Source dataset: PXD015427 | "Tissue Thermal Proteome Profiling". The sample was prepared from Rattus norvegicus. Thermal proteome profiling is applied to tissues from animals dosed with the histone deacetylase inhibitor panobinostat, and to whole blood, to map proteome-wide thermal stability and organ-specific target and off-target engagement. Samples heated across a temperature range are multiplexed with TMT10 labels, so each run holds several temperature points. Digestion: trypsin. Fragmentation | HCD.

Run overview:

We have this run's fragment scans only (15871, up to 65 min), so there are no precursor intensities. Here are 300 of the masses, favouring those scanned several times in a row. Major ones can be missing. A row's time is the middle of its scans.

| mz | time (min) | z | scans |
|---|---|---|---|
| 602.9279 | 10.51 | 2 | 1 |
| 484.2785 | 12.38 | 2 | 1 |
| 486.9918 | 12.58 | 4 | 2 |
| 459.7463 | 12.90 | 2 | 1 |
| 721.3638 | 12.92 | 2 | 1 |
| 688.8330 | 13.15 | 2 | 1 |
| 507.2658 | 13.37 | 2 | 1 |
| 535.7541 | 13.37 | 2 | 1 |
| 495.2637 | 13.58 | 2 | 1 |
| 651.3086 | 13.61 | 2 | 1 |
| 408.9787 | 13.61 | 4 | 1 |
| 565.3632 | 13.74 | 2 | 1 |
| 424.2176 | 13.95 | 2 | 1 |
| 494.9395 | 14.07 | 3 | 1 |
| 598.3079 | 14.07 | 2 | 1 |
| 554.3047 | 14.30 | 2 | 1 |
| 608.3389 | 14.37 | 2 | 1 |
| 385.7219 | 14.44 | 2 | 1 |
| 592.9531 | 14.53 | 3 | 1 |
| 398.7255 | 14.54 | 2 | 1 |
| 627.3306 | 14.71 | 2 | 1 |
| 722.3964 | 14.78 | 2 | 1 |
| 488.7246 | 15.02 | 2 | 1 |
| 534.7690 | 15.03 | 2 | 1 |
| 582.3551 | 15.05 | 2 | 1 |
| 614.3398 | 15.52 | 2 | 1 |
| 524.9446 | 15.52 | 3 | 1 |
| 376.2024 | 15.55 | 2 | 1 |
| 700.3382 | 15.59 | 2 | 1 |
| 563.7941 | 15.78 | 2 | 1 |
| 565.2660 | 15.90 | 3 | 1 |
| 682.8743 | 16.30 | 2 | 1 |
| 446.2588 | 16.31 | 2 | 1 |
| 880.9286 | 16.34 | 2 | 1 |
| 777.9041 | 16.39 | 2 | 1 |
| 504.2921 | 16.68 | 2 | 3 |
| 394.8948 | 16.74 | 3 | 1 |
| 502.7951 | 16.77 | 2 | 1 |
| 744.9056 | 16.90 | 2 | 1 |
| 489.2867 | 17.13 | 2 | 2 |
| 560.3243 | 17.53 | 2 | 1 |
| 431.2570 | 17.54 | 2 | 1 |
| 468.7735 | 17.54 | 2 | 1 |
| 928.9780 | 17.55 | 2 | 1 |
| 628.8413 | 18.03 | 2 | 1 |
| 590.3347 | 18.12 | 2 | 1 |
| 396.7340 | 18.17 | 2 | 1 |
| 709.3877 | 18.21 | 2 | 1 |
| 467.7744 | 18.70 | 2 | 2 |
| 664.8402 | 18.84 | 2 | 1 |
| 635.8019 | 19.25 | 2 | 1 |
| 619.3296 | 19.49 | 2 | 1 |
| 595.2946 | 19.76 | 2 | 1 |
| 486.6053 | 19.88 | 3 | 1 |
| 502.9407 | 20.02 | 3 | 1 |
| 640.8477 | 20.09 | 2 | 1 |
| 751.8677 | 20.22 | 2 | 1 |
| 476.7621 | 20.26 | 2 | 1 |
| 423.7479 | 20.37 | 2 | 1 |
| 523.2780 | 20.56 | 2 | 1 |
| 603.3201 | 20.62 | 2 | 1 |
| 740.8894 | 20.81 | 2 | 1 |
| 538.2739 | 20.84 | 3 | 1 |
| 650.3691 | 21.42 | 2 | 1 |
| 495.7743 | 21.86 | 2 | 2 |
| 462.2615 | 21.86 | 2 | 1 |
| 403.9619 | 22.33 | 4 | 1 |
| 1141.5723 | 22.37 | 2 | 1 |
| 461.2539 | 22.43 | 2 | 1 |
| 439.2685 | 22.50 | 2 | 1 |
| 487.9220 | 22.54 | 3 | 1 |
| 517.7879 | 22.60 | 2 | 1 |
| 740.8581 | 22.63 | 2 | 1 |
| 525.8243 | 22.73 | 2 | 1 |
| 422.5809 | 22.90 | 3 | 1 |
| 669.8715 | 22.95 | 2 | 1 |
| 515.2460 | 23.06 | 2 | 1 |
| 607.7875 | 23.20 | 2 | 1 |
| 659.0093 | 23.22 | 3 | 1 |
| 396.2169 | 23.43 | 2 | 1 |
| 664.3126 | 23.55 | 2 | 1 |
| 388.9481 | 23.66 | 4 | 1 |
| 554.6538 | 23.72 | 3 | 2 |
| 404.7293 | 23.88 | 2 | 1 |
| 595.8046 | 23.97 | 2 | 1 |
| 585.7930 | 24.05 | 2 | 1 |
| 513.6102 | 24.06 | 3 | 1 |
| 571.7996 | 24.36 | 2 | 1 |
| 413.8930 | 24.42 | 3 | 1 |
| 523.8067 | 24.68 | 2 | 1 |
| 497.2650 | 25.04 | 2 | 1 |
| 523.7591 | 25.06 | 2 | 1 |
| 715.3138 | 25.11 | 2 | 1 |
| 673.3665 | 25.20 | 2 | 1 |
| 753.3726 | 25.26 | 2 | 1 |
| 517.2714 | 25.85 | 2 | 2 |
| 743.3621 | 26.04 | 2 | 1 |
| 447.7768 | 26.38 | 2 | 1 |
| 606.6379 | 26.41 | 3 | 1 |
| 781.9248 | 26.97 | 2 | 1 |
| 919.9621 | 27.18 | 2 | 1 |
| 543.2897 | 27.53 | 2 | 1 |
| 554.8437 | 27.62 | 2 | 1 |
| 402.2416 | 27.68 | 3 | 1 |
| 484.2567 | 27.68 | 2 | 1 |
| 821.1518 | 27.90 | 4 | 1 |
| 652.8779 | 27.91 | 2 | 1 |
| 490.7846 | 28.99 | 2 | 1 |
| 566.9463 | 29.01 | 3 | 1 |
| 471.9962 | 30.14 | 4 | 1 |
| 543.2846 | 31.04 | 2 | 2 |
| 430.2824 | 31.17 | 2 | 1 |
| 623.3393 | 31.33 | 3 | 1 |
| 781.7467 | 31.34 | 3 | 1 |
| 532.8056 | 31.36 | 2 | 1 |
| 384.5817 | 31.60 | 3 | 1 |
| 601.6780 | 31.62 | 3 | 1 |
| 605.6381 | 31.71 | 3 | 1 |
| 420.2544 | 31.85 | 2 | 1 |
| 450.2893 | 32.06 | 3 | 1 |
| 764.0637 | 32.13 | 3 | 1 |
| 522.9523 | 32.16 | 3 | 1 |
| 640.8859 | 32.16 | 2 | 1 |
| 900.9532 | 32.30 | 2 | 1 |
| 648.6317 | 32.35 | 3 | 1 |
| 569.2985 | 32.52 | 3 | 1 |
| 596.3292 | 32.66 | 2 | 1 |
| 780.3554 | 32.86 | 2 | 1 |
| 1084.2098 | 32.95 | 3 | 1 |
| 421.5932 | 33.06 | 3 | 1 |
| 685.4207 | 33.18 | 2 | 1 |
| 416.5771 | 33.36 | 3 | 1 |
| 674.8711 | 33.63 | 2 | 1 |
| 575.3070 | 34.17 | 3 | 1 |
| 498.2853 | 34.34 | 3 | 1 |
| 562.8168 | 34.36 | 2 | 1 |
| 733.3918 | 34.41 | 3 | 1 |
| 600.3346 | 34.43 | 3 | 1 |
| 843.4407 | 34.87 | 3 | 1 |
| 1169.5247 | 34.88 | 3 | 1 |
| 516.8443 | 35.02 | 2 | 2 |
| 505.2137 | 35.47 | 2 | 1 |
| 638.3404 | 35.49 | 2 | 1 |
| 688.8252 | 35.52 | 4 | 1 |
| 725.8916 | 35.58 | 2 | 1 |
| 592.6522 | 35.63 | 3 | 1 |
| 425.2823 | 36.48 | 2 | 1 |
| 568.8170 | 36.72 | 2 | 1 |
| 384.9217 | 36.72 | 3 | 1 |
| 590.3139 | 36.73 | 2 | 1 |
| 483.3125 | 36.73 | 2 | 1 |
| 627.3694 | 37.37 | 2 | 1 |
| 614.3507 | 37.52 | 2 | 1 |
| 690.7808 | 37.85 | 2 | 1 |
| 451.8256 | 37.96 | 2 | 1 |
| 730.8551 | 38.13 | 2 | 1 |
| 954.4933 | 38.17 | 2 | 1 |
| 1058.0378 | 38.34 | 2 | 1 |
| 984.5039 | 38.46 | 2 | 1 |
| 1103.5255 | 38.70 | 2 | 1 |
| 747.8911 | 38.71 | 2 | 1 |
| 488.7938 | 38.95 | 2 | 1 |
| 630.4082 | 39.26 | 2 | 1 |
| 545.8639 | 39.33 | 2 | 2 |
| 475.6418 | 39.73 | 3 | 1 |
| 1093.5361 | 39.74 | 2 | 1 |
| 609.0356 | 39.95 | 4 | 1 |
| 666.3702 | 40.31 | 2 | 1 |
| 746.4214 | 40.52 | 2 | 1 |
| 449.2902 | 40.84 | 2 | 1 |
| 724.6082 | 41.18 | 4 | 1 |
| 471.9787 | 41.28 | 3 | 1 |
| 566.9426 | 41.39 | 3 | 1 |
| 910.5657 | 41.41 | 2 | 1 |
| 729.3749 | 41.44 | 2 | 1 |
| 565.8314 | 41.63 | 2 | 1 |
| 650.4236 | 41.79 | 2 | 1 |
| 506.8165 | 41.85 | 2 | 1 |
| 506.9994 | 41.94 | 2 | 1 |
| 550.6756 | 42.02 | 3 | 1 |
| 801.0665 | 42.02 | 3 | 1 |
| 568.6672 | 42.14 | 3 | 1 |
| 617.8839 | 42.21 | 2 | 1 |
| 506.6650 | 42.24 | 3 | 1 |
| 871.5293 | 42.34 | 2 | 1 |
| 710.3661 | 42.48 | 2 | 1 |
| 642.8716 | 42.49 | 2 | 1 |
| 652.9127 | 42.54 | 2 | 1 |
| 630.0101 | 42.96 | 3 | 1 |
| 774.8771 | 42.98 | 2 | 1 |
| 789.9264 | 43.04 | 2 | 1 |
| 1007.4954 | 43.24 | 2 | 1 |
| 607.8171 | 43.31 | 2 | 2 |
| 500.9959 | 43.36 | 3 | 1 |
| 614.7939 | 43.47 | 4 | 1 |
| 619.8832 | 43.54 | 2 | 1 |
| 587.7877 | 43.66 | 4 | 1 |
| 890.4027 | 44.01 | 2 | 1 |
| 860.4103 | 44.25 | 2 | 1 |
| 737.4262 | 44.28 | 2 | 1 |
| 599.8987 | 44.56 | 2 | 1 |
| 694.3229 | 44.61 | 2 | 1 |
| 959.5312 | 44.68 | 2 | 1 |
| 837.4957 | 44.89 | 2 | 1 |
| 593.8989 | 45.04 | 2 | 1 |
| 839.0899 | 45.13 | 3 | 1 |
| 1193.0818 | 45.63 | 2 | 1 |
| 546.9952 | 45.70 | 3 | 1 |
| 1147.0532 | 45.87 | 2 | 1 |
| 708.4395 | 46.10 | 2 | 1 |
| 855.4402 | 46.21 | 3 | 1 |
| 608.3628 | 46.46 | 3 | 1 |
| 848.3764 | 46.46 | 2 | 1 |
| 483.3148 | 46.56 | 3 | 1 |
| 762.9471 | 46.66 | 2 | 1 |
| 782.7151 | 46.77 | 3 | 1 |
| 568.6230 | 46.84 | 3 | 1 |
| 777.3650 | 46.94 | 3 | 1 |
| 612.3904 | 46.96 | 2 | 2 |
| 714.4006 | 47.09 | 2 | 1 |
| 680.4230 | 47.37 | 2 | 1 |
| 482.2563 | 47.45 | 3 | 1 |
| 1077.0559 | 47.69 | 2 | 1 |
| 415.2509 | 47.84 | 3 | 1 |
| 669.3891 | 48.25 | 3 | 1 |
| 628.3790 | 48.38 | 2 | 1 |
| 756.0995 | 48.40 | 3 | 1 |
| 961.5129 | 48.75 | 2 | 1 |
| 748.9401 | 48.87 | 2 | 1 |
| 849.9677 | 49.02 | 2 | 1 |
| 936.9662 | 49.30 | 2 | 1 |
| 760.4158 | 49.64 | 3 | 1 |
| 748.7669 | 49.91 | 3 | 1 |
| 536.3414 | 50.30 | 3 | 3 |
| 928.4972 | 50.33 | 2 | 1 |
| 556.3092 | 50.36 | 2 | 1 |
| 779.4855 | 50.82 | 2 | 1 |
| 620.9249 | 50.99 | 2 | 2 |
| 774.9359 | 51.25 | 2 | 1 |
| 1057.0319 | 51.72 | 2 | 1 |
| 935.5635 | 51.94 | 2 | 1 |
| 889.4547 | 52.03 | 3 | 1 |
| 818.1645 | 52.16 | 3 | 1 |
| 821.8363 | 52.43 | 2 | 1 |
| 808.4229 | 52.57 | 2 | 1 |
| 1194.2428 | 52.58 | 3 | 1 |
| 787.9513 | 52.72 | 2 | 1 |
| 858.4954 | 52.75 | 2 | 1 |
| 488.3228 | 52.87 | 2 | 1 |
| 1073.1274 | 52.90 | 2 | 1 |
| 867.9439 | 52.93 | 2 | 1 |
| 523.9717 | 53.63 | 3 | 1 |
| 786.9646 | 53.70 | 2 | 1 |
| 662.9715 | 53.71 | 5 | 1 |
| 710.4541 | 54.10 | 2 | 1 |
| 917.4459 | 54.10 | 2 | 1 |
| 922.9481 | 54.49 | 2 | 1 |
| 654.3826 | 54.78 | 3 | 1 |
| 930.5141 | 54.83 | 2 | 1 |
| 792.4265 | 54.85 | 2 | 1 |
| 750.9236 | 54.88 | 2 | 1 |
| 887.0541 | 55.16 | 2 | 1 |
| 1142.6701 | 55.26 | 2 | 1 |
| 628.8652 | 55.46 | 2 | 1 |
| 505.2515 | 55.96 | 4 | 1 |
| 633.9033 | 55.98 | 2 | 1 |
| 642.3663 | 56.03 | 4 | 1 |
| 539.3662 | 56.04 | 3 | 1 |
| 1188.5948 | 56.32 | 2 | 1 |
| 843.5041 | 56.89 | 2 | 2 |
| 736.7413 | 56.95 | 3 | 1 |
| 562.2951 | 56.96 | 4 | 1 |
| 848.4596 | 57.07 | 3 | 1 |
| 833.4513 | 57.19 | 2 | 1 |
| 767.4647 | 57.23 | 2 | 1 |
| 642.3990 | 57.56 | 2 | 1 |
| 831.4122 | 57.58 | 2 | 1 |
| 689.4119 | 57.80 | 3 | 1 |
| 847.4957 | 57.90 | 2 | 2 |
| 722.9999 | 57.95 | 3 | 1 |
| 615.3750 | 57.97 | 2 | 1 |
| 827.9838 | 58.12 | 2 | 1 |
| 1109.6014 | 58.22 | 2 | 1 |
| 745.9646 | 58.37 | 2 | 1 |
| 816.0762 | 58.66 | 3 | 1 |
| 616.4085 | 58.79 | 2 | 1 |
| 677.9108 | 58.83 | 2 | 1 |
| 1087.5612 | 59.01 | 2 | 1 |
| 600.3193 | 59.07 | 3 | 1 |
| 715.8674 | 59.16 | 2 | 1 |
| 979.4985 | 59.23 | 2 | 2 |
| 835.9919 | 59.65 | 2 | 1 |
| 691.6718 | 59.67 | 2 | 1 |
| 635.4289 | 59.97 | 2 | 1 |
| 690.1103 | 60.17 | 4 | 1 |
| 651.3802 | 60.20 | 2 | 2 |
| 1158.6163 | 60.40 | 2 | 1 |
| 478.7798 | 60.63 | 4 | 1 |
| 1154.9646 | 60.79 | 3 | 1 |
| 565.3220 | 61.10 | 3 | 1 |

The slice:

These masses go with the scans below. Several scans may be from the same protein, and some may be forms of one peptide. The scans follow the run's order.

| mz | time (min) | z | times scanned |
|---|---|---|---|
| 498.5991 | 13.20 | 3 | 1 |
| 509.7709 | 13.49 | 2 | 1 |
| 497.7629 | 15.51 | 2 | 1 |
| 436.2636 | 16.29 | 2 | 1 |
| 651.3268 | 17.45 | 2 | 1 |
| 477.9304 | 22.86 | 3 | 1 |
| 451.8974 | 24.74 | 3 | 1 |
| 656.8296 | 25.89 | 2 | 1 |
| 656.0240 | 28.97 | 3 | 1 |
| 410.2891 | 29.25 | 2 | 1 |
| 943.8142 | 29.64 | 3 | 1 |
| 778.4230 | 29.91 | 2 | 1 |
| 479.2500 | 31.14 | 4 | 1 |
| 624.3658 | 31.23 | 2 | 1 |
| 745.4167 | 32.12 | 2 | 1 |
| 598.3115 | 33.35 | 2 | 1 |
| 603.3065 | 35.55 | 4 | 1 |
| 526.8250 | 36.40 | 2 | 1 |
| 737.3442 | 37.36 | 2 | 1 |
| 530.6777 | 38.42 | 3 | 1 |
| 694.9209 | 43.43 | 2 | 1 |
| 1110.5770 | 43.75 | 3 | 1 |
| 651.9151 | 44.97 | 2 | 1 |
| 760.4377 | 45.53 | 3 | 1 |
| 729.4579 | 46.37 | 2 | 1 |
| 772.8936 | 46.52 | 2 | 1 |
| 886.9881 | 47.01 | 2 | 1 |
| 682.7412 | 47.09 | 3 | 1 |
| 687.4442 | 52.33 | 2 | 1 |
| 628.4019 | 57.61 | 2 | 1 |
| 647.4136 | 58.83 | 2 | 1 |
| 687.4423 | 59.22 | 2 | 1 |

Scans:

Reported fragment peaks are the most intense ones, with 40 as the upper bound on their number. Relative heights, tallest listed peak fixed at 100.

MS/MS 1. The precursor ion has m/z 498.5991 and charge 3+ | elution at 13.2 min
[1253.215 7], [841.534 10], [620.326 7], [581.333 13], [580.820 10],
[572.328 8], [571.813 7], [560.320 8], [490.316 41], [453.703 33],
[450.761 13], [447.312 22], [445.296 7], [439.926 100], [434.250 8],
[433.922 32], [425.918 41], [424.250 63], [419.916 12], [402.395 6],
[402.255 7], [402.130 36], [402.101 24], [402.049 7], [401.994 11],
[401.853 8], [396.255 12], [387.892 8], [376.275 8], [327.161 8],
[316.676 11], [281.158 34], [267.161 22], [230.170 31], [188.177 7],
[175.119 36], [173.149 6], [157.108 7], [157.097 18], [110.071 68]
Suggested sequence: (tmt)-GHHAGNEDAK(tmt)
Est. probability: 0.95
Other candidates: none found
Fragment assignments:
mz,ion
376.28,y1
447.31,y2
424.25,b2
281.16,b3 2+
316.68,b4 2+
396.26,a2
110.07,imm H
230.17,cleaved tag

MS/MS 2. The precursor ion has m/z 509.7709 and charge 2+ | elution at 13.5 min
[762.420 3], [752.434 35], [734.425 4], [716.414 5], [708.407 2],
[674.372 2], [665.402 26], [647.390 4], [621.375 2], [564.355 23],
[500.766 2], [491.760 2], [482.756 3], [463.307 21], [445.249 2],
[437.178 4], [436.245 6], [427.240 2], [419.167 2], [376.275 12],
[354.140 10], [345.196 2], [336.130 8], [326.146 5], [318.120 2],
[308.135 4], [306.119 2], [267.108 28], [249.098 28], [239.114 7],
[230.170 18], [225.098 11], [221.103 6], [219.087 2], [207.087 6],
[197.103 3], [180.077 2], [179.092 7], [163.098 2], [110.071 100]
Suggested sequence: (ac)-SHSTTSK(tmt)
Est. probability: 0.99
Other candidates: none found
Fragment assignments:
mz,ion
376.28,y1
463.31,y2
564.36,y3
665.40,y4
752.43,y5
445.25,y6 2+
267.11,b2
354.14,b3
647.39,y4-H2O
734.43,y5-H2O
436.25,y6-H2O 2+
249.10,b2-H2O
336.13,b3-H2O
437.18,b4-H2O
239.11,a2
326.15,a3
500.77,prec-H2O 2+
197.10,int HS-CO
207.09,int HS-H2O
225.10,int HS
110.07,imm H
230.17,cleaved tag

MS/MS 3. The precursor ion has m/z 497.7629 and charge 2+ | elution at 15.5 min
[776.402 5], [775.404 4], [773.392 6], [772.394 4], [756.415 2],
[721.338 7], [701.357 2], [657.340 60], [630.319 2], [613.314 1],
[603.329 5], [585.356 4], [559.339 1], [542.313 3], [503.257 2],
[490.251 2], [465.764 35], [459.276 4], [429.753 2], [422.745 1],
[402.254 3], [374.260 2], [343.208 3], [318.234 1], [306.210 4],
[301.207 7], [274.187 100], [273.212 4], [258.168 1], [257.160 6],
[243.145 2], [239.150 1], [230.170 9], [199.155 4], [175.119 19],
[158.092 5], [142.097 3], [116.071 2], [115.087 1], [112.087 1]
Suggested sequence: (tmt)-ATGM(ox)DVR
Est. probability: 0.99
Other candidates: none found
Fragment assignments:
mz,ion
175.12,y1
274.19,y2
301.21,b1
402.25,b2
459.28,b3
721.34,b5
158.09,y1-NH3
257.16,y2-NH3
630.32,y6-CH4SO
542.31,b4-CH4SO
657.34,b5-CH4SO
273.21,a1
374.26,a2
465.76,prec-CH4SO 2+
112.09,imm R-NH3
230.17,cleaved tag

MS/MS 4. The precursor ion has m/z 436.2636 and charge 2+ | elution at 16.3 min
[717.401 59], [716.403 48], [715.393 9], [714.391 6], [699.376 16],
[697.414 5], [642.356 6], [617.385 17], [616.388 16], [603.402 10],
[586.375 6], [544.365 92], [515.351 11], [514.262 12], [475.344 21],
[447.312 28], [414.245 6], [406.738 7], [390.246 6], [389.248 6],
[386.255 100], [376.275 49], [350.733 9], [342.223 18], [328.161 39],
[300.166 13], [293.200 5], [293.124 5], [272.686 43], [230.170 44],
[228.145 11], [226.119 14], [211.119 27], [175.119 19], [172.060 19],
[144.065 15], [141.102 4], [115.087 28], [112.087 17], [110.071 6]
Suggested sequence: no peptide assigned

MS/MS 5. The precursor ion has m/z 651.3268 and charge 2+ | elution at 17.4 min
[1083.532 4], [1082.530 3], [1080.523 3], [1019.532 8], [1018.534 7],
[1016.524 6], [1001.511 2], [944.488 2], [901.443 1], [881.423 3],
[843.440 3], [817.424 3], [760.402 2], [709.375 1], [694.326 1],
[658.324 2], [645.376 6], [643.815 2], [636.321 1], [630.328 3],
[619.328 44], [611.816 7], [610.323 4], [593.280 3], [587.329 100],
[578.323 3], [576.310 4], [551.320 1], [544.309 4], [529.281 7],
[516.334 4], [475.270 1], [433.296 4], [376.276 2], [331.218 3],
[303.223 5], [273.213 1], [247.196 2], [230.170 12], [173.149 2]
Suggested sequence: (tmt)-TM(ox)DEM(ox)GK(tmt)
Est. probability: 0.90
Other candidates: none found
Fragment assignments:
mz,ion
376.28,y1
433.30,y2
709.38,y4
331.22,b1
593.28,b3
516.33,y3-CH4SO
645.38,y4-CH4SO
760.40,y5-CH4SO
529.28,b3-CH4SO
658.32,b4-CH4SO
303.22,a1
619.33,prec-CH4SO 2+
230.17,cleaved tag

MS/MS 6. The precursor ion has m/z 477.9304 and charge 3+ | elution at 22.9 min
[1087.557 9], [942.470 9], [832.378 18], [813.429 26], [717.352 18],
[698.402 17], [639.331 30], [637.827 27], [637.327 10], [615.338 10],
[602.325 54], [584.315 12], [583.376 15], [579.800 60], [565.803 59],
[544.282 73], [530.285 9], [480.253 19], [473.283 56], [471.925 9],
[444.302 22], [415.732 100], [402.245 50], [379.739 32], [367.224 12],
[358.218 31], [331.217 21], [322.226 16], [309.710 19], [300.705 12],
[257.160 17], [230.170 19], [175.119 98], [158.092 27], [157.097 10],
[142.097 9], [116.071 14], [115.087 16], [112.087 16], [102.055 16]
Suggested sequence: (tmt)-TLRDDEAGAVR
Est. probability: 0.99
Other candidates: none found
Fragment assignments:
mz,ion
175.12,y1
402.25,y4
473.28,y5
602.33,y6
717.35,y7
832.38,y8
331.22,b1
444.30,b2
300.71,b3 2+
358.22,b4 2+
415.73,b5 2+
480.25,b6 2+
1087.56,b8
544.28,b8 2+
579.80,b9 2+
158.09,y1-NH3
257.16,y2-NH3
584.32,y6-H2O
583.38,b3-NH3
698.40,b4-NH3
813.43,b5-NH3
942.47,b6-NH3
471.93,prec-H2O 3+
102.06,imm E
112.09,imm R-NH3
230.17,cleaved tag

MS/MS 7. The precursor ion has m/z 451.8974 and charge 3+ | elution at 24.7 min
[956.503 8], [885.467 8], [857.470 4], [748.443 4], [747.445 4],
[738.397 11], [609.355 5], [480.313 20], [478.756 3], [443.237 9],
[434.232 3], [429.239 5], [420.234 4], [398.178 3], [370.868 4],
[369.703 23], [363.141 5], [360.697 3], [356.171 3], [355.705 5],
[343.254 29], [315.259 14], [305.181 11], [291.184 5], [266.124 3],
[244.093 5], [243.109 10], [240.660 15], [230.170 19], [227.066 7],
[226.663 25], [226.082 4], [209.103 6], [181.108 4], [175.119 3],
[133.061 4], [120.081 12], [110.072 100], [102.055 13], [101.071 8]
Suggested sequence: (tmt)-IHEEFAHQN
Est. probability: 0.99
Other candidates: none found
Fragment assignments:
mz,ion
133.06,y1
398.18,y3
343.25,b1
480.31,b2
240.66,b2 2+
609.36,b3
305.18,b3 2+
738.40,b4
369.70,b4 2+
885.47,b5
443.24,b5 2+
956.50,b6
478.76,b6 2+
243.11,y2-H2O
244.09,y2-NH3
360.70,b4-H2O 2+
434.23,b5-H2O 2+
315.26,a1
857.47,a5
181.11,int AH-CO
209.10,int AH
266.12,int HQ
356.17,int FAH
101.07,imm Q
102.06,imm E
110.07,imm H
120.08,imm F
230.17,cleaved tag

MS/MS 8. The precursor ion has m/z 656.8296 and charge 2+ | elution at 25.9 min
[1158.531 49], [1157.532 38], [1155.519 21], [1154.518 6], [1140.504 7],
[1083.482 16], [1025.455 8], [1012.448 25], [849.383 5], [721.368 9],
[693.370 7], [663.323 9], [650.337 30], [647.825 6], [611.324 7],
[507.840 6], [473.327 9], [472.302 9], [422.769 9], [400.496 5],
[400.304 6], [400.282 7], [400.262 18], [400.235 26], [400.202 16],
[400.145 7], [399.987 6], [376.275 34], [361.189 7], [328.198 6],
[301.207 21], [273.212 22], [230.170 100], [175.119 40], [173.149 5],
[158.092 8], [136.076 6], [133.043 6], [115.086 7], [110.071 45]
Suggested sequence: (tmt)-AYGEAC(cam)SGIR
Est. probability: 0.99
Other candidates: none found
Fragment assignments:
mz,ion
175.12,y1
663.32,y6
849.38,y8
1012.45,y9
301.21,b1
650.34,b4
721.37,b5
1025.46,b8
158.09,y1-NH3
328.20,y3-NH3
273.21,a1
647.83,prec-H2O 2+
133.04,imm C(cam)
136.08,imm Y
230.17,cleaved tag

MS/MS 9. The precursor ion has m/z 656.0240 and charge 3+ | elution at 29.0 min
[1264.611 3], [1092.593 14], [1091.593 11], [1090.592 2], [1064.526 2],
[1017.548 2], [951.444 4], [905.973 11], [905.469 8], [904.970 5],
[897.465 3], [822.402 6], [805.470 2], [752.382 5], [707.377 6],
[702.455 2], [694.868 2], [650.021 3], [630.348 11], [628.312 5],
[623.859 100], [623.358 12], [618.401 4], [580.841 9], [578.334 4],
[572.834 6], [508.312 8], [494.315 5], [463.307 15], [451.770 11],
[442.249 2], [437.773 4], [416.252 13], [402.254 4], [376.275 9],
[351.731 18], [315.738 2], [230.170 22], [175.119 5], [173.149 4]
Suggested sequence: (tmt)-K(tmt)DEALEDEDSK(tmt)
Est. probability: 0.99
Other candidates: none found
Fragment assignments:
mz,ion
376.28,y1
463.31,y2
578.33,y3
707.38,y4
822.40,y5
951.44,y6
1064.53,y7
1264.61,y9
702.46,b2
351.73,b2 2+
416.25,b3 2+
451.77,b4 2+
508.31,b5 2+
572.83,b6 2+
630.35,b7 2+
694.87,b8 2+
752.38,b9 2+
650.02,prec-H2O 3+
230.17,cleaved tag

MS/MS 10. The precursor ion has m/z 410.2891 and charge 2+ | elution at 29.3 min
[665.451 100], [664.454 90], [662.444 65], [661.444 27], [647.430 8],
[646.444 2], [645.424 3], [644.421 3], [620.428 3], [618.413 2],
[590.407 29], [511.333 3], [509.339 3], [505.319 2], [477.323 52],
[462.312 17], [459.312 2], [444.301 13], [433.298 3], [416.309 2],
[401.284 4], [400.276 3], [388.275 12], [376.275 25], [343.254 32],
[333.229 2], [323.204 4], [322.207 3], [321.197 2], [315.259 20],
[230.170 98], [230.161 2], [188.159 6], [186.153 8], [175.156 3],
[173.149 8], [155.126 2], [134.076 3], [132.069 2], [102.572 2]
Suggested sequence: unidentified

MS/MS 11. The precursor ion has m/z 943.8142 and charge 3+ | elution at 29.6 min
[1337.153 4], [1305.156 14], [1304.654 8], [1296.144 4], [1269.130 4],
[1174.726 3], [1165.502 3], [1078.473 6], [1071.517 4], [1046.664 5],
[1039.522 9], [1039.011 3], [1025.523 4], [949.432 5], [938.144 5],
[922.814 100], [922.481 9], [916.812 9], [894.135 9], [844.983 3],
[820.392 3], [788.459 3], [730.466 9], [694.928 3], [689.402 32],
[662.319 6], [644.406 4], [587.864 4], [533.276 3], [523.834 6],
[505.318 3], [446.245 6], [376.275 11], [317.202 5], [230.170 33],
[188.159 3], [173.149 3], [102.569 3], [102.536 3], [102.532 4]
Suggested sequence: (tmt)-SESEGTEESM(ox)ETLQK(tmt)PSEK(tmt)
Est. probability: 0.99
Other candidates: none found
Fragment assignments:
mz,ion
376.28,y1
505.32,y2
689.40,y4
1046.66,y5
523.83,y5 2+
1174.73,y6
587.86,y6 2+
644.41,y7 2+
694.93,y8 2+
317.20,b1
446.25,b2
533.28,b3
662.32,b4
820.39,b6
949.43,b7
1078.47,b8
1165.50,b9
922.48,prec-CH4SO 3+
938.14,prec-NH3 3+
230.17,cleaved tag

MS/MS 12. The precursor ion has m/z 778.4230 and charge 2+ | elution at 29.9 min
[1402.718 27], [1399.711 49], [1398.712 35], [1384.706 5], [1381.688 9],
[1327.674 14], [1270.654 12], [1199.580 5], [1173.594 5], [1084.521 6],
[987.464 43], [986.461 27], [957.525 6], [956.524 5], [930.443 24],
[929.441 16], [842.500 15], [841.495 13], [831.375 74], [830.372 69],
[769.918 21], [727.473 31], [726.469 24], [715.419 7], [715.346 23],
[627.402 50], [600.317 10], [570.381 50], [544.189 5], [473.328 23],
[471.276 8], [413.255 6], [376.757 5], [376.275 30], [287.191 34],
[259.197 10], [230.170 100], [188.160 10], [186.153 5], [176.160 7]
Suggested sequence: (tmt)-GPSEDDVGPPK(tmt)
Est. probability: 0.99
Other candidates: none found
Fragment assignments:
mz,ion
376.28,y1
473.33,y2
570.38,y3
627.40,y4
726.47,y5
841.50,y6
956.52,y7
287.19,b1
471.28,b3
600.32,b4
715.35,b5
830.37,b6
929.44,b7
986.46,b8
259.20,a1
544.19,int PSEDD
230.17,cleaved tag
831.38,b6 isotope

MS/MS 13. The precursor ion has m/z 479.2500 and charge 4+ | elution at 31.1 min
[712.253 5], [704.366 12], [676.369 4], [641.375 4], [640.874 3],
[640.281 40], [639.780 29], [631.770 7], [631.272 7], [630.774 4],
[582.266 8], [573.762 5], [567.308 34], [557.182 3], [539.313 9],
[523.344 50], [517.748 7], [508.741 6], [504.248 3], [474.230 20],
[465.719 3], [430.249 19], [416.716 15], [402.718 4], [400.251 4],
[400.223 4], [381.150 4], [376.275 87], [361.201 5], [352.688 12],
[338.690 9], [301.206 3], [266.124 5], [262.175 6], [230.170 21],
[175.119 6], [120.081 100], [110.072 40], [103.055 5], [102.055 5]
Suggested sequence: (tmt)-AEHHQDSEDLFK(tmt)
Est. probability: 0.99
Other candidates: none found
Fragment assignments:
mz,ion
376.28,y1
523.34,y2
262.18,y2 2+
301.21,b1
430.25,b2
567.31,b3
704.37,b4
352.69,b4 2+
416.72,b5 2+
474.23,b6 2+
517.75,b7 2+
582.27,b8 2+
639.78,b9 2+
465.72,b6-NH3 2+
508.74,b7-H2O 2+
630.77,b9-H2O 2+
631.27,b9-NH3 2+
539.31,a3
676.37,a4
266.12,int HQ
381.15,int HQD
102.06,imm E
110.07,imm H
120.08,imm F
230.17,cleaved tag
631.77,b9-NH3 2+ isotope
640.28,b9 2+ isotope

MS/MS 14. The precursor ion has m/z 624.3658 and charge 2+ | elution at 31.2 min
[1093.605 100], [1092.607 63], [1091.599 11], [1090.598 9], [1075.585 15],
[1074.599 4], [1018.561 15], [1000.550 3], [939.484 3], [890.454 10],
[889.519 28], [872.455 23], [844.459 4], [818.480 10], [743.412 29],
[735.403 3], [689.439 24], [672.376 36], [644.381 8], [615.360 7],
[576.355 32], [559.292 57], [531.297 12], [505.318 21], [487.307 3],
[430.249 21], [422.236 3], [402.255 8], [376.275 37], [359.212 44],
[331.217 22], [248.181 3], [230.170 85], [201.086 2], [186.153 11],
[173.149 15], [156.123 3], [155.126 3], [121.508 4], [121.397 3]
Suggested sequence: (tmt)-EAELAEK(tmt)
Est. probability: 0.99
Other candidates: none found
Fragment assignments:
mz,ion
376.28,y1
505.32,y2
576.36,y3
689.44,y4
818.48,y5
889.52,y6
359.21,b1
430.25,b2
559.29,b3
672.38,b4
743.41,b5
872.46,b6
487.31,y2-H2O
331.22,a1
402.26,a2
531.30,a3
644.38,a4
844.46,a6
615.36,prec-H2O 2+
201.09,int AE
230.17,cleaved tag

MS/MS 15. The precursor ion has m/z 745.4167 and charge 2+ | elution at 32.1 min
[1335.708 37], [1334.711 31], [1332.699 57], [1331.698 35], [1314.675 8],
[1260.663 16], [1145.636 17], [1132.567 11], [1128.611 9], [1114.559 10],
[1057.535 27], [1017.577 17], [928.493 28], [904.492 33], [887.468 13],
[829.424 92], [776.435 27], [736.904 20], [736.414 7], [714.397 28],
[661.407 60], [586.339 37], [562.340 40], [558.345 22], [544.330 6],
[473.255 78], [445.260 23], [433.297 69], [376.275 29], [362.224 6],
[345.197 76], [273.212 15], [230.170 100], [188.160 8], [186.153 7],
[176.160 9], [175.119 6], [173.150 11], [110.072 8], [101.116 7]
Suggested sequence: (tmt)-DQIQDVEGK(tmt)
Est. probability: 0.99
Other candidates: none found
Fragment assignments:
mz,ion
376.28,y1
433.30,y2
562.34,y3
661.41,y4
776.44,y5
904.49,y6
1017.58,y7
1145.64,y8
345.20,b1
473.26,b2
586.34,b3
714.40,b4
829.42,b5
928.49,b6
1057.54,b7
1114.56,b8
544.33,y3-H2O
887.47,y6-NH3
1128.61,y8-NH3
445.26,a2
558.35,a3
736.41,prec-H2O 2+
736.90,prec-NH3 2+
230.17,cleaved tag

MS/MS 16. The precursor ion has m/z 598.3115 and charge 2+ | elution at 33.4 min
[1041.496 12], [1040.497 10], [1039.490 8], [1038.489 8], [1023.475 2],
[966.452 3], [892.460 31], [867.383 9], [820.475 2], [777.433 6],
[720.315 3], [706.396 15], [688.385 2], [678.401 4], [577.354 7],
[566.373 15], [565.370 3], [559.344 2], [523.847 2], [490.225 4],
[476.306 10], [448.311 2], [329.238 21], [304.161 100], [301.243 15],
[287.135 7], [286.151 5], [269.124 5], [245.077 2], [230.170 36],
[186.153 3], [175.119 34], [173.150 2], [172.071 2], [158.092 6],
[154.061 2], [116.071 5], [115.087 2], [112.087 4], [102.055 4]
Suggested sequence: (tmt)-VFTEADER
Est. probability: 0.99
Other candidates: none found
Fragment assignments:
mz,ion
175.12,y1
304.16,y2
490.23,y4
720.32,y6
867.38,y7
329.24,b1
476.31,b2
577.35,b3
706.40,b4
777.43,b5
892.46,b6
158.09,y1-NH3
286.15,y2-H2O
287.14,y2-NH3
559.34,b3-H2O
688.39,b4-H2O
301.24,a1
448.31,a2
678.40,a4
245.08,int DE
102.06,imm E
112.09,imm R-NH3
230.17,cleaved tag

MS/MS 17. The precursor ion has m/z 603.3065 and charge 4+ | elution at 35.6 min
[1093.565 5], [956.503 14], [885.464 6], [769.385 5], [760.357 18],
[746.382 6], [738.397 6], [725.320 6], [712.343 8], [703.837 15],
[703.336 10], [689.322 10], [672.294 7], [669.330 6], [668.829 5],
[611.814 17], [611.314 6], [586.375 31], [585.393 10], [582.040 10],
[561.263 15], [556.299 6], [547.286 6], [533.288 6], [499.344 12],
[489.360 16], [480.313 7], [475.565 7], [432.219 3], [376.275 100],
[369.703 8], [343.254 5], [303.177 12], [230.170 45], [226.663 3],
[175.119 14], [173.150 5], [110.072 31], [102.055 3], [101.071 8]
Suggested sequence: (tmt)-IHEEFAHQN(deam)SLLAQEEQR at M+1
Est. probability: 0.80
Other candidates: (tmt)-IHEEFAHQ(deam)NSLLAQEEQR at M+1, 0.05
Fragment assignments for the leading candidate:
mz,ion
175.12,y1
303.18,y2
432.22,y3
561.26,y4
689.32,y5
760.36,y6
343.25,b1
480.31,b2
738.40,b4
369.70,b4 2+
885.46,b5
956.50,b6
1093.57,b7
547.29,b7 2+
611.31,b8 2+
668.83,b9 2+
712.34,b10 2+
672.29,y5-NH3
703.34,b10-H2O 2+
101.07,imm Q
102.06,imm E
110.07,imm H
230.17,cleaved tag
611.81,b8 2+ isotope
669.33,b9 2+ isotope
703.84,b10-H2O 2+ isotope

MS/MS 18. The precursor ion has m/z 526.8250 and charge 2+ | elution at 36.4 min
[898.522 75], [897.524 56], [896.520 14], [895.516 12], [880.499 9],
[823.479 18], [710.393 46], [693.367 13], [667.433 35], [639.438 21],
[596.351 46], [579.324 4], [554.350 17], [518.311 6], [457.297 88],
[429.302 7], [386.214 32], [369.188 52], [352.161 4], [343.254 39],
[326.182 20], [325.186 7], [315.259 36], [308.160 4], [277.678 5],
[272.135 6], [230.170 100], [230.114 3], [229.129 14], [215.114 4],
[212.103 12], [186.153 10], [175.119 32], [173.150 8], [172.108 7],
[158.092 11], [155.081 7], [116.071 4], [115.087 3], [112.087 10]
Suggested sequence: (tmt)-INPLPGGR
Est. probability: 0.99
Other candidates: none found
Fragment assignments:
mz,ion
175.12,y1
386.21,y4
596.35,y6
710.39,y7
343.25,b1
457.30,b2
554.35,b3
667.43,b4
158.09,y1-NH3
215.11,y2-NH3
272.14,y3-NH3
369.19,y4-NH3
579.32,y6-NH3
693.37,y7-NH3
315.26,a1
429.30,a2
639.44,a4
518.31,prec-NH3 2+
155.08,int PG
212.10,int NP
325.19,int NPL
112.09,imm R-NH3
230.17,cleaved tag

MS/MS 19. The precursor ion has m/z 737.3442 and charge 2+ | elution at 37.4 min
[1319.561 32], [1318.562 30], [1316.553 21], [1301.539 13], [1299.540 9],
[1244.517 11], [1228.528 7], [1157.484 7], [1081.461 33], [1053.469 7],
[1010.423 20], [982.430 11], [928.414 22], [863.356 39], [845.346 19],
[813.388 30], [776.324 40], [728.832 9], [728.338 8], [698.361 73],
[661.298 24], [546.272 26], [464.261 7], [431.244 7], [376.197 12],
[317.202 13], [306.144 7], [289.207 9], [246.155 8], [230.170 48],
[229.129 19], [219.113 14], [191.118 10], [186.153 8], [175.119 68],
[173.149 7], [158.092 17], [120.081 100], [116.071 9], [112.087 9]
Suggested sequence: (tmt)-SNDDDSFAFAR
Est. probability: 0.99
Other candidates: none found
Fragment assignments:
mz,ion
175.12,y1
246.16,y2
464.26,y4
698.36,y6
813.39,y7
928.41,y8
1157.48,y10
317.20,b1
431.24,b2
546.27,b3
661.30,b4
776.32,b5
863.36,b6
1010.42,b7
1081.46,b8
1228.53,b9
158.09,y1-NH3
229.13,y2-NH3
376.20,y3-NH3
845.35,b6-H2O
289.21,a1
982.43,a7
1053.47,a8
728.34,prec-H2O 2+
728.83,prec-NH3 2+
191.12,int FA-CO
219.11,int FA
306.14,int SFA
112.09,imm R-NH3
120.08,imm F
230.17,cleaved tag

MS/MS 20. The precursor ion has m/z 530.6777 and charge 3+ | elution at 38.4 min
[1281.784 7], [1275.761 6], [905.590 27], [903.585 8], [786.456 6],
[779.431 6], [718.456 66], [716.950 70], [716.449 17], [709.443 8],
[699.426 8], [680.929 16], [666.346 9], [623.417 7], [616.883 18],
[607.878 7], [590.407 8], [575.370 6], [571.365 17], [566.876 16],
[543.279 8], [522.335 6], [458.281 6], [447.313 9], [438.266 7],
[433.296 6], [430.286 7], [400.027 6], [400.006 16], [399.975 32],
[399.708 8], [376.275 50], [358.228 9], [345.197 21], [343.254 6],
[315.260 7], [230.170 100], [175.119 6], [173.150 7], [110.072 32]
Suggested sequence: (tmt)-DLLQSAK(tmt)K(tmt)
Est. probability: 0.98
Other candidates: none found
Fragment assignments:
mz,ion
376.28,y1
566.88,y6 2+
623.42,y7 2+
345.20,b1
458.28,b2
571.37,b3
699.43,b4
786.46,b5
607.88,b7 2+
430.29,a2
230.17,cleaved tag

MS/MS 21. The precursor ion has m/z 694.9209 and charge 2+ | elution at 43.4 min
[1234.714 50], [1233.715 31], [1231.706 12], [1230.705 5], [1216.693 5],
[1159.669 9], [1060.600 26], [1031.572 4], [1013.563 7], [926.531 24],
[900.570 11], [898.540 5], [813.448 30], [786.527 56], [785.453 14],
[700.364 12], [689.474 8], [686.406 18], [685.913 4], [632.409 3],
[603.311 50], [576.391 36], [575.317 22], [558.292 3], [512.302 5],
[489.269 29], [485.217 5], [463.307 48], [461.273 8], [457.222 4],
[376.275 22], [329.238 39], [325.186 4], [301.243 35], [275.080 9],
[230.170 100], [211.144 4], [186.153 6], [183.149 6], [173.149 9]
Suggested sequence: (tmt)-VC(cam)NPIISK(tmt)
Est. probability: 0.99
Other candidates: none found
Fragment assignments:
mz,ion
376.28,y1
463.31,y2
576.39,y3
689.47,y4
786.53,y5
900.57,y6
1060.60,y7
329.24,b1
489.27,b2
603.31,b3
700.36,b4
813.45,b5
926.53,b6
1013.56,b7
301.24,a1
461.27,a2
575.32,a3
785.45,a5
898.54,a6
685.91,prec-H2O 2+
686.41,prec-NH3 2+
183.15,int PI-CO
211.14,int PI
275.08,int C(cam)N
325.19,int NPI
485.22,int C(cam)NPI
230.17,cleaved tag

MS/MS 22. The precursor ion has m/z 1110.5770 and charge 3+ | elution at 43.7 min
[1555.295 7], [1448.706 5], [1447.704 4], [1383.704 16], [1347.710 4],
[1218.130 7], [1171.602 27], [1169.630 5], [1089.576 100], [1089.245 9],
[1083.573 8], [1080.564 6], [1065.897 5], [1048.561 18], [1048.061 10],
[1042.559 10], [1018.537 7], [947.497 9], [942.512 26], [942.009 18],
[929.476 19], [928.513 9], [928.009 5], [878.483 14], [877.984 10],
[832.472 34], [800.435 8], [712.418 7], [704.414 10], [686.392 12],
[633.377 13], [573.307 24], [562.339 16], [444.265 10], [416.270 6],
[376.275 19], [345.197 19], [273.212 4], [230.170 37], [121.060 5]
Suggested sequence: (tmt)-DVELNELEPEK(tmt)QPM(ox)NAADGAAAGEK(tmt)
Est. probability: 0.99
Other candidates: none found
Fragment assignments:
mz,ion
376.28,y1
562.34,y3
633.38,y4
704.41,y5
832.47,y7
947.50,y8
1018.54,y9
1089.58,y10
1447.70,y13
345.20,b1
444.27,b2
573.31,b3
686.39,b4
800.44,b5
929.48,b6
1042.56,b7
1171.60,b8
877.98,b11 2+
942.01,b12 2+
1383.70,y13-CH4SO
416.27,a2
1089.25,prec-CH4SO 3+
712.42,int PEK(tmt)Q
230.17,cleaved tag
878.48,b11 2+ isotope
942.51,b12 2+ isotope
1448.71,y13 isotope

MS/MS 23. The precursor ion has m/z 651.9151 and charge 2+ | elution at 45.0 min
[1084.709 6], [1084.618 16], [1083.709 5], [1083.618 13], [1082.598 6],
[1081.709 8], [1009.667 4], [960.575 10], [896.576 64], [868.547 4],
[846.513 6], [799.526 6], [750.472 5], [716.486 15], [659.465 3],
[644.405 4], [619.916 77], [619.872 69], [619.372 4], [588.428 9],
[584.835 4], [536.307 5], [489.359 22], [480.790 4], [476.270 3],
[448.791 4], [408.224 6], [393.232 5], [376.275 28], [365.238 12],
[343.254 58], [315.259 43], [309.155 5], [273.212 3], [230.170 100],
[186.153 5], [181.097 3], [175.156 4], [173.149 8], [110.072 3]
Suggested sequence: (tmt)-LPM(ox)GAVIK(tmt)
Est. probability: 0.99
Other candidates: none found
Fragment assignments:
mz,ion
376.28,y1
489.36,y2
588.43,y3
659.47,y4
716.49,y5
960.58,y7
480.79,y7 2+
343.25,b1
799.53,y6-CH4SO
896.58,y7-CH4SO
448.79,y7-CH4SO 2+
750.47,b6-CH4SO
315.26,a1
619.92,prec-CH4SO 2+
230.17,cleaved tag

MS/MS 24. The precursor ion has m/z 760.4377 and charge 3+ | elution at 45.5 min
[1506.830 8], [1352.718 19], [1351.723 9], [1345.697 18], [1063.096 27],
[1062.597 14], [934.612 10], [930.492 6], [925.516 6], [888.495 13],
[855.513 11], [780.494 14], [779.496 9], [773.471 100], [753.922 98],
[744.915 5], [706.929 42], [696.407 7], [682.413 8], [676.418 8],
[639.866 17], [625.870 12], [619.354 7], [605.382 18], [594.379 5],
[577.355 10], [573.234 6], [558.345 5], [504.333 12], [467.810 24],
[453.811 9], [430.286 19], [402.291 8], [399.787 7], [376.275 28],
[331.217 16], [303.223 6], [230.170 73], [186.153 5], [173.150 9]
Suggested sequence: (tmt)-TVFK(tmt)PC(cam)SLDPATQK(tmt)
Est. probability: 0.99
Other candidates: none found
Fragment assignments:
mz,ion
376.28,y1
504.33,y2
605.38,y3
676.42,y4
773.47,y5
888.50,y6
1345.70,y10
925.52,y12 2+
331.22,b1
430.29,b2
577.36,b3
934.61,b4
467.81,b4 2+
639.87,b7 2+
696.41,b8 2+
1506.83,b9
753.92,b9 2+
744.92,b9-H2O 2+
303.22,a1
402.29,a2
573.23,int PC(cam)SLD
230.17,cleaved tag

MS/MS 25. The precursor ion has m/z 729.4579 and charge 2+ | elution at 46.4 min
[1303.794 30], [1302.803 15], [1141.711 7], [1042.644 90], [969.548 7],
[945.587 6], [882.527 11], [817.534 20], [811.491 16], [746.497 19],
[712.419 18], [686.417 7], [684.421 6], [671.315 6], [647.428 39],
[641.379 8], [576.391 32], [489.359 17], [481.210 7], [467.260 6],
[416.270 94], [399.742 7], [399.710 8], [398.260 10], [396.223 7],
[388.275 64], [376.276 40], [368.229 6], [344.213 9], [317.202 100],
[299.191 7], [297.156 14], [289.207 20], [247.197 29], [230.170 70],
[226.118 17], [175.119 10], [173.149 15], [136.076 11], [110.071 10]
Suggested sequence: (tmt)-SVPQAVASLK(tmt)
Est. probability: 0.99
Other candidates: none found
Fragment assignments:
mz,ion
376.28,y1
489.36,y2
576.39,y3
647.43,y4
746.50,y5
817.53,y6
945.59,y7
1042.64,y8
1141.71,y9
317.20,b1
416.27,b2
641.38,b4
712.42,b5
811.49,b6
882.53,b7
969.55,b8
398.26,b2-H2O
289.21,a1
388.28,a2
684.42,a5
226.12,int PQ
297.16,int PQA
396.22,int VPQA
467.26,int PQAVA
230.17,cleaved tag

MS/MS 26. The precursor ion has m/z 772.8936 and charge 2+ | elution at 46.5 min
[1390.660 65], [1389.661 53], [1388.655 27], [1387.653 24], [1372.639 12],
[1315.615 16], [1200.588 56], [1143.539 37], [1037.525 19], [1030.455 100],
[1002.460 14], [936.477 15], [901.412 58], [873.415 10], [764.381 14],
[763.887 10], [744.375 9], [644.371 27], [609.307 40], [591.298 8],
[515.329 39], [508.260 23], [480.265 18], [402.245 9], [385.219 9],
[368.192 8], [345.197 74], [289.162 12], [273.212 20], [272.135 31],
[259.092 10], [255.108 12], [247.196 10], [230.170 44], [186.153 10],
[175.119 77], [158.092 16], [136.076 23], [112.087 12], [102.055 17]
Suggested sequence: (tmt)-DYTYEELLNR
Est. probability: 0.99
Other candidates: none found
Fragment assignments:
mz,ion
175.12,y1
289.16,y2
402.25,y3
515.33,y4
644.37,y5
936.48,y7
1037.53,y8
1200.59,y9
345.20,b1
508.26,b2
609.31,b3
901.41,b5
1030.46,b6
1143.54,b7
158.09,y1-NH3
272.14,y2-NH3
385.22,y3-NH3
591.30,b3-H2O
480.27,a2
873.42,a5
1002.46,a6
763.89,prec-H2O 2+
764.38,prec-NH3 2+
259.09,int EE
102.06,imm E
112.09,imm R-NH3
136.08,imm Y
230.17,cleaved tag

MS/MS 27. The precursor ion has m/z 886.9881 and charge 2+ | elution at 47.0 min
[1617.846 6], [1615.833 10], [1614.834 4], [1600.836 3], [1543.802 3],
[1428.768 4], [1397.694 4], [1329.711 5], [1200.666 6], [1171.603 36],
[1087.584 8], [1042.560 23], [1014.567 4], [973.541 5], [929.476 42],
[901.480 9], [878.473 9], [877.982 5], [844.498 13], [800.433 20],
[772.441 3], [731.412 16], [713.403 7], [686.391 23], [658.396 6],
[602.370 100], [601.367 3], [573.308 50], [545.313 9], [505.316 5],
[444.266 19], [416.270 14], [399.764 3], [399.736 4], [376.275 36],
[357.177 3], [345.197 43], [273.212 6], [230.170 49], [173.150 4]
Against scan 22, this peptide measures about 1556.75 Da lighter. Shared peaks include scan 22's b2, b3, b4, b5, b6, b7, b8 and y1.
Suggested sequence: (tmt)-DVELNELEPEK(tmt)
Est. probability: 0.99
Other candidates: none found
Fragment assignments:
mz,ion
376.28,y1
505.32,y2
602.37,y3
731.41,y4
844.50,y5
973.54,y6
1087.58,y7
1200.67,y8
1329.71,y9
1428.77,y10
345.20,b1
444.27,b2
573.31,b3
686.39,b4
800.43,b5
929.48,b6
1042.56,b7
1171.60,b8
1397.69,b10
713.40,y4-H2O
416.27,a2
545.31,a3
658.40,a4
772.44,a5
901.48,a6
1014.57,a7
877.98,prec-H2O 2+
878.47,prec-NH3 2+
357.18,int ELN
230.17,cleaved tag

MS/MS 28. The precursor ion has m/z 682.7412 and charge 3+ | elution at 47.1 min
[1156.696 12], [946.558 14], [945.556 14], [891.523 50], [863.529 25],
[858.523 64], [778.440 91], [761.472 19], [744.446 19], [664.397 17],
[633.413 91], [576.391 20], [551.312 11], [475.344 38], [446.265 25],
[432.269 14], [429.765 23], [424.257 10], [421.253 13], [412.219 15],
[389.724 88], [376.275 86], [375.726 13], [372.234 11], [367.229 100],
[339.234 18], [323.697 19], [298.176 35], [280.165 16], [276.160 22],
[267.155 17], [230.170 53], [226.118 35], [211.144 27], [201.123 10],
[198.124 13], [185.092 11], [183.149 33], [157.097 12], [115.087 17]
Suggested sequence: (tmt)-HPSLNIPLSPQGTVK(tmt)
Est. probability: 0.99
Other candidates: none found
Fragment assignments:
mz,ion
376.28,y1
475.34,y2
576.39,y3
633.41,y4
761.47,y5
858.52,y6
429.77,y6 2+
945.56,y7
367.23,b1
551.31,b3
276.16,b3 2+
664.40,b4
778.44,b5
389.72,b5 2+
891.52,b6
446.27,b6 2+
744.45,y5-NH3
372.23,y5-H2O 2+
421.25,y6-NH3 2+
267.16,b3-H2O 2+
323.70,b4-H2O 2+
339.23,a1
863.53,a6
157.10,int PS-CO
183.15,int IP-CO
185.09,int PS
198.12,int PQ-CO
201.12,int SL
211.14,int IP
226.12,int PQ
280.17,int PSL-H2O
298.18,int PSL
412.22,int PSLN
230.17,cleaved tag
946.56,y7 isotope

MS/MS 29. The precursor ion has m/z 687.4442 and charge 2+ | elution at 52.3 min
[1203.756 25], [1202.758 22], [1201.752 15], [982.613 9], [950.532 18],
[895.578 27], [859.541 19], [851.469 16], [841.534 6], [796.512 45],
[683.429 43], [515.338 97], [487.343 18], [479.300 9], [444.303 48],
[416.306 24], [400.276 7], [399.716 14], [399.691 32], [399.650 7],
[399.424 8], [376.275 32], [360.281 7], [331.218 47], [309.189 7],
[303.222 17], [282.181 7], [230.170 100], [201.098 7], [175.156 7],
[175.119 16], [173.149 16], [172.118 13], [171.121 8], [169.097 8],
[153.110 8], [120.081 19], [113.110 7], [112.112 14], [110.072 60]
Suggested sequence: no confident match

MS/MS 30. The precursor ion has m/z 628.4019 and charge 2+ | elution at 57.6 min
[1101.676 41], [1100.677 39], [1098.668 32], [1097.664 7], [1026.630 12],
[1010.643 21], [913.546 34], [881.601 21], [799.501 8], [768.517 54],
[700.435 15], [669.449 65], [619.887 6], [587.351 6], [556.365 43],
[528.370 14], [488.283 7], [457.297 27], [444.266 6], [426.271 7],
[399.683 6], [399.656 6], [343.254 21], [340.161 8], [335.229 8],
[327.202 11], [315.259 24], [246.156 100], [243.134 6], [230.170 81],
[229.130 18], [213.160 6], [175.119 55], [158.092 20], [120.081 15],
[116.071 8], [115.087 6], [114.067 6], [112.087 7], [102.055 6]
Suggested sequence: (tmt)-INVLVLEAR
Est. probability: 0.99
Other candidates: none found
Fragment assignments:
mz,ion
175.12,y1
246.16,y2
488.28,y4
587.35,y5
700.44,y6
799.50,y7
913.55,y8
343.25,b1
457.30,b2
556.37,b3
669.45,b4
768.52,b5
881.60,b6
1010.64,b7
158.09,y1-NH3
229.13,y2-NH3
315.26,a1
528.37,a3
619.89,prec-NH3 2+
213.16,int VL
243.13,int LE
327.20,int NVL
426.27,int NVLV
102.06,imm E
112.09,imm R-NH3
230.17,cleaved tag

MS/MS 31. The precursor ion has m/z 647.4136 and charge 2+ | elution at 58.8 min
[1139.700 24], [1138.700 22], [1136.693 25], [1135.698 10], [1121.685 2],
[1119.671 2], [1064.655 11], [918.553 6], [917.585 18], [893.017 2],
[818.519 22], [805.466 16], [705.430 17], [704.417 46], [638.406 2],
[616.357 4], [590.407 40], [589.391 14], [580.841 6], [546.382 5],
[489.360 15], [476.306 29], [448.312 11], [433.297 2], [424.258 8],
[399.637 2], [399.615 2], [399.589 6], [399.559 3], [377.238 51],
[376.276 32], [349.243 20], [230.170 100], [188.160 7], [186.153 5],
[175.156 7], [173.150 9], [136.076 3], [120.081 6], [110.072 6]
Suggested sequence: (tmt)-FVLDTLK(tmt)
Est. probability: 0.99
Other candidates: none found
Fragment assignments:
mz,ion
376.28,y1
489.36,y2
590.41,y3
705.43,y4
818.52,y5
917.59,y6
377.24,b1
476.31,b2
589.39,b3
704.42,b4
805.47,b5
918.55,b6
349.24,a1
448.31,a2
638.41,prec-H2O 2+
120.08,imm F
230.17,cleaved tag

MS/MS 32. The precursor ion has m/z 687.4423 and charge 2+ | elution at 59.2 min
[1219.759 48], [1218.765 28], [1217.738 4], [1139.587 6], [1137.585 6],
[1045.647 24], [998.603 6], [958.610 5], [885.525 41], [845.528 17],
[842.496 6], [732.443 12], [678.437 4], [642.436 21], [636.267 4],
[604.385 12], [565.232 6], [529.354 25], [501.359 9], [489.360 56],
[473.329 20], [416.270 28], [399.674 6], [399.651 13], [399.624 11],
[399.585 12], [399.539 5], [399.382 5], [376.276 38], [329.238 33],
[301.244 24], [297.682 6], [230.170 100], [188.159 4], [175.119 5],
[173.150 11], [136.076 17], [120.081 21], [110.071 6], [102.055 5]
Suggested sequence: (tmt)-VSLLQDLK(tmt)
Est. probability: 0.99
Other candidates: none found
Fragment assignments:
mz,ion
376.28,y1
489.36,y2
604.39,y3
732.44,y4
845.53,y5
958.61,y6
1045.65,y7
329.24,b1
416.27,b2
529.35,b3
642.44,b4
885.53,b6
998.60,b7
301.24,a1
501.36,a3
678.44,prec-H2O 2+
230.17,cleaved tag

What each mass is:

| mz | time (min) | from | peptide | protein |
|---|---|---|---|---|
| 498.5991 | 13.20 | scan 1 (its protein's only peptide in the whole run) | (tmt)-GHHAGNEDAK(tmt) | Pycr3 (rests on one peptide) |
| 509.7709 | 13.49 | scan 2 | (ac)-SHSTTSK(tmt) | Trim21 |
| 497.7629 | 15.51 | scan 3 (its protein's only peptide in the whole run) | (tmt)-ATGM(ox)DVR | Casp7 (rests on one peptide) |
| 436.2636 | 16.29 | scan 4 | unassigned | - |
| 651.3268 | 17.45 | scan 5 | (tmt)-TM(ox)DEM(ox)GK(tmt) | Maoa |
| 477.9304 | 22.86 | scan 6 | (tmt)-TLRDDEAGAVR | Tapbpl |
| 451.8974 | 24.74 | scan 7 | (tmt)-IHEEFAHQN | Trim21 |
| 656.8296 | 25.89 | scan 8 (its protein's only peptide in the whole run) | (tmt)-AYGEAC(cam)SGIR | Gfra3 (rests on one peptide) |
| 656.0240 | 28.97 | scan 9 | (tmt)-K(tmt)DEALEDEDSK(tmt) | Eif2s2 |
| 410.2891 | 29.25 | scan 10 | unassigned | - |
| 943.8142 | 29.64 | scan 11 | (tmt)-SESEGTEESM(ox)ETLQK(tmt)PSEK(tmt) | Ddx21 |
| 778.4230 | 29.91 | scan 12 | (tmt)-GPSEDDVGPPK(tmt) | Ddx21 |
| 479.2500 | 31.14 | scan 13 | (tmt)-AEHHQDSEDLFK(tmt) | Sun2 |
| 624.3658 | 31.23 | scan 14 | (tmt)-EAELAEK(tmt) | Trim21 |
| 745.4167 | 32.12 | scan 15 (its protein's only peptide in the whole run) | (tmt)-DQIQDVEGK(tmt) | Lrrfip1 (rests on one peptide) |
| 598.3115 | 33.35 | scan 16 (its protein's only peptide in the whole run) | (tmt)-VFTEADER | Plaa (rests on one peptide) |
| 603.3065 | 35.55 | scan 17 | (tmt)-IHEEFAHQN(deam)SLLAQEEQR at M+1 (uncertain) | Trim21 |
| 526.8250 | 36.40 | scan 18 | (tmt)-INPLPGGR | Ccar2 |
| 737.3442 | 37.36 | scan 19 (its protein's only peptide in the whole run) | (tmt)-SNDDDSFAFAR | Cbs (rests on one peptide) |
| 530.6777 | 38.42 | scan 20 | (tmt)-DLLQSAK(tmt)K(tmt) | Slc3a2 |
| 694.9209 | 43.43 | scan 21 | (tmt)-VC(cam)NPIISK(tmt) | Hspa2 |
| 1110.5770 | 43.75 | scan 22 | (tmt)-DVELNELEPEK(tmt)QPM(ox)NAADGAAAGEK(tmt) | Slc3a2 |
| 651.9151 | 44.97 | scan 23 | (tmt)-LPM(ox)GAVIK(tmt) | Maoa |
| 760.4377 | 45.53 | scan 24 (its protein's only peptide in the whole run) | (tmt)-TVFK(tmt)PC(cam)SLDPATQK(tmt) | Parp3 (rests on one peptide) |
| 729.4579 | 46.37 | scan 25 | (tmt)-SVPQAVASLK(tmt) | Pikfyve |
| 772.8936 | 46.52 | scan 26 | (tmt)-DYTYEELLNR | Eif2s2 |
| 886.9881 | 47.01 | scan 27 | (tmt)-DVELNELEPEK(tmt) | Slc3a2 |
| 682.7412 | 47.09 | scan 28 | (tmt)-HPSLNIPLSPQGTVK(tmt) | Tapbpl |
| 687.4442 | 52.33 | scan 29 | unassigned | - |
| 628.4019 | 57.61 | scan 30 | (tmt)-INVLVLEAR | Maoa |
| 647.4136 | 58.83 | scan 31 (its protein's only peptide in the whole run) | (tmt)-FVLDTLK(tmt) | Ephx2 (rests on one peptide) |
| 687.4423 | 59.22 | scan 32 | (tmt)-VSLLQDLK(tmt) | Pikfyve |

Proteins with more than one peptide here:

- Scans 2, 7, 14 and 17: 4 peptides of E3 ubiquitin-protein ligase TRIM21 (Trim21, D4ACF2). These scans cover residues 2-8, 191-208 and 228-234 of its 480 residues.
- Scans 5, 23 and 30: 3 peptides of Amine oxidase [flavin-containing] A (Maoa, P21396). These scans cover residues 37-45, 130-136 and 298-305 of its 526 residues.
- Scans 6 and 28: 2 peptides of Tapasin-related protein (Tapbpl, A6ILT2). These scans cover residues 162-187 of its 446 residues.
- Scans 9 and 26: 2 peptides of Eukaryotic translation initiation factor 2 subunit 2 (Eif2s2, A6KI11). These scans cover residues 142-152 and 173-182 of its 333 residues.
- Scans 11 and 12: 2 peptides of Nucleolar RNA helicase 2 (Ddx21, Q3B8Q1). These scans cover residues 11-29 and 62-72 of its 782 residues.
- Scans 20, 22 and 27: 3 peptides of Amino acid transporter heavy chain SLC3A2 (Slc3a2, Q794F9). These scans cover residues 11-35 and 185-192 of its 527 residues.
- Scans 25 and 32: 2 peptides of 1-phosphatidylinositol 3-phosphate 5-kinase (Pikfyve, A0A8I5YBG1). These scans cover residues 977-986 and 1438-1445 of its 2129 residues.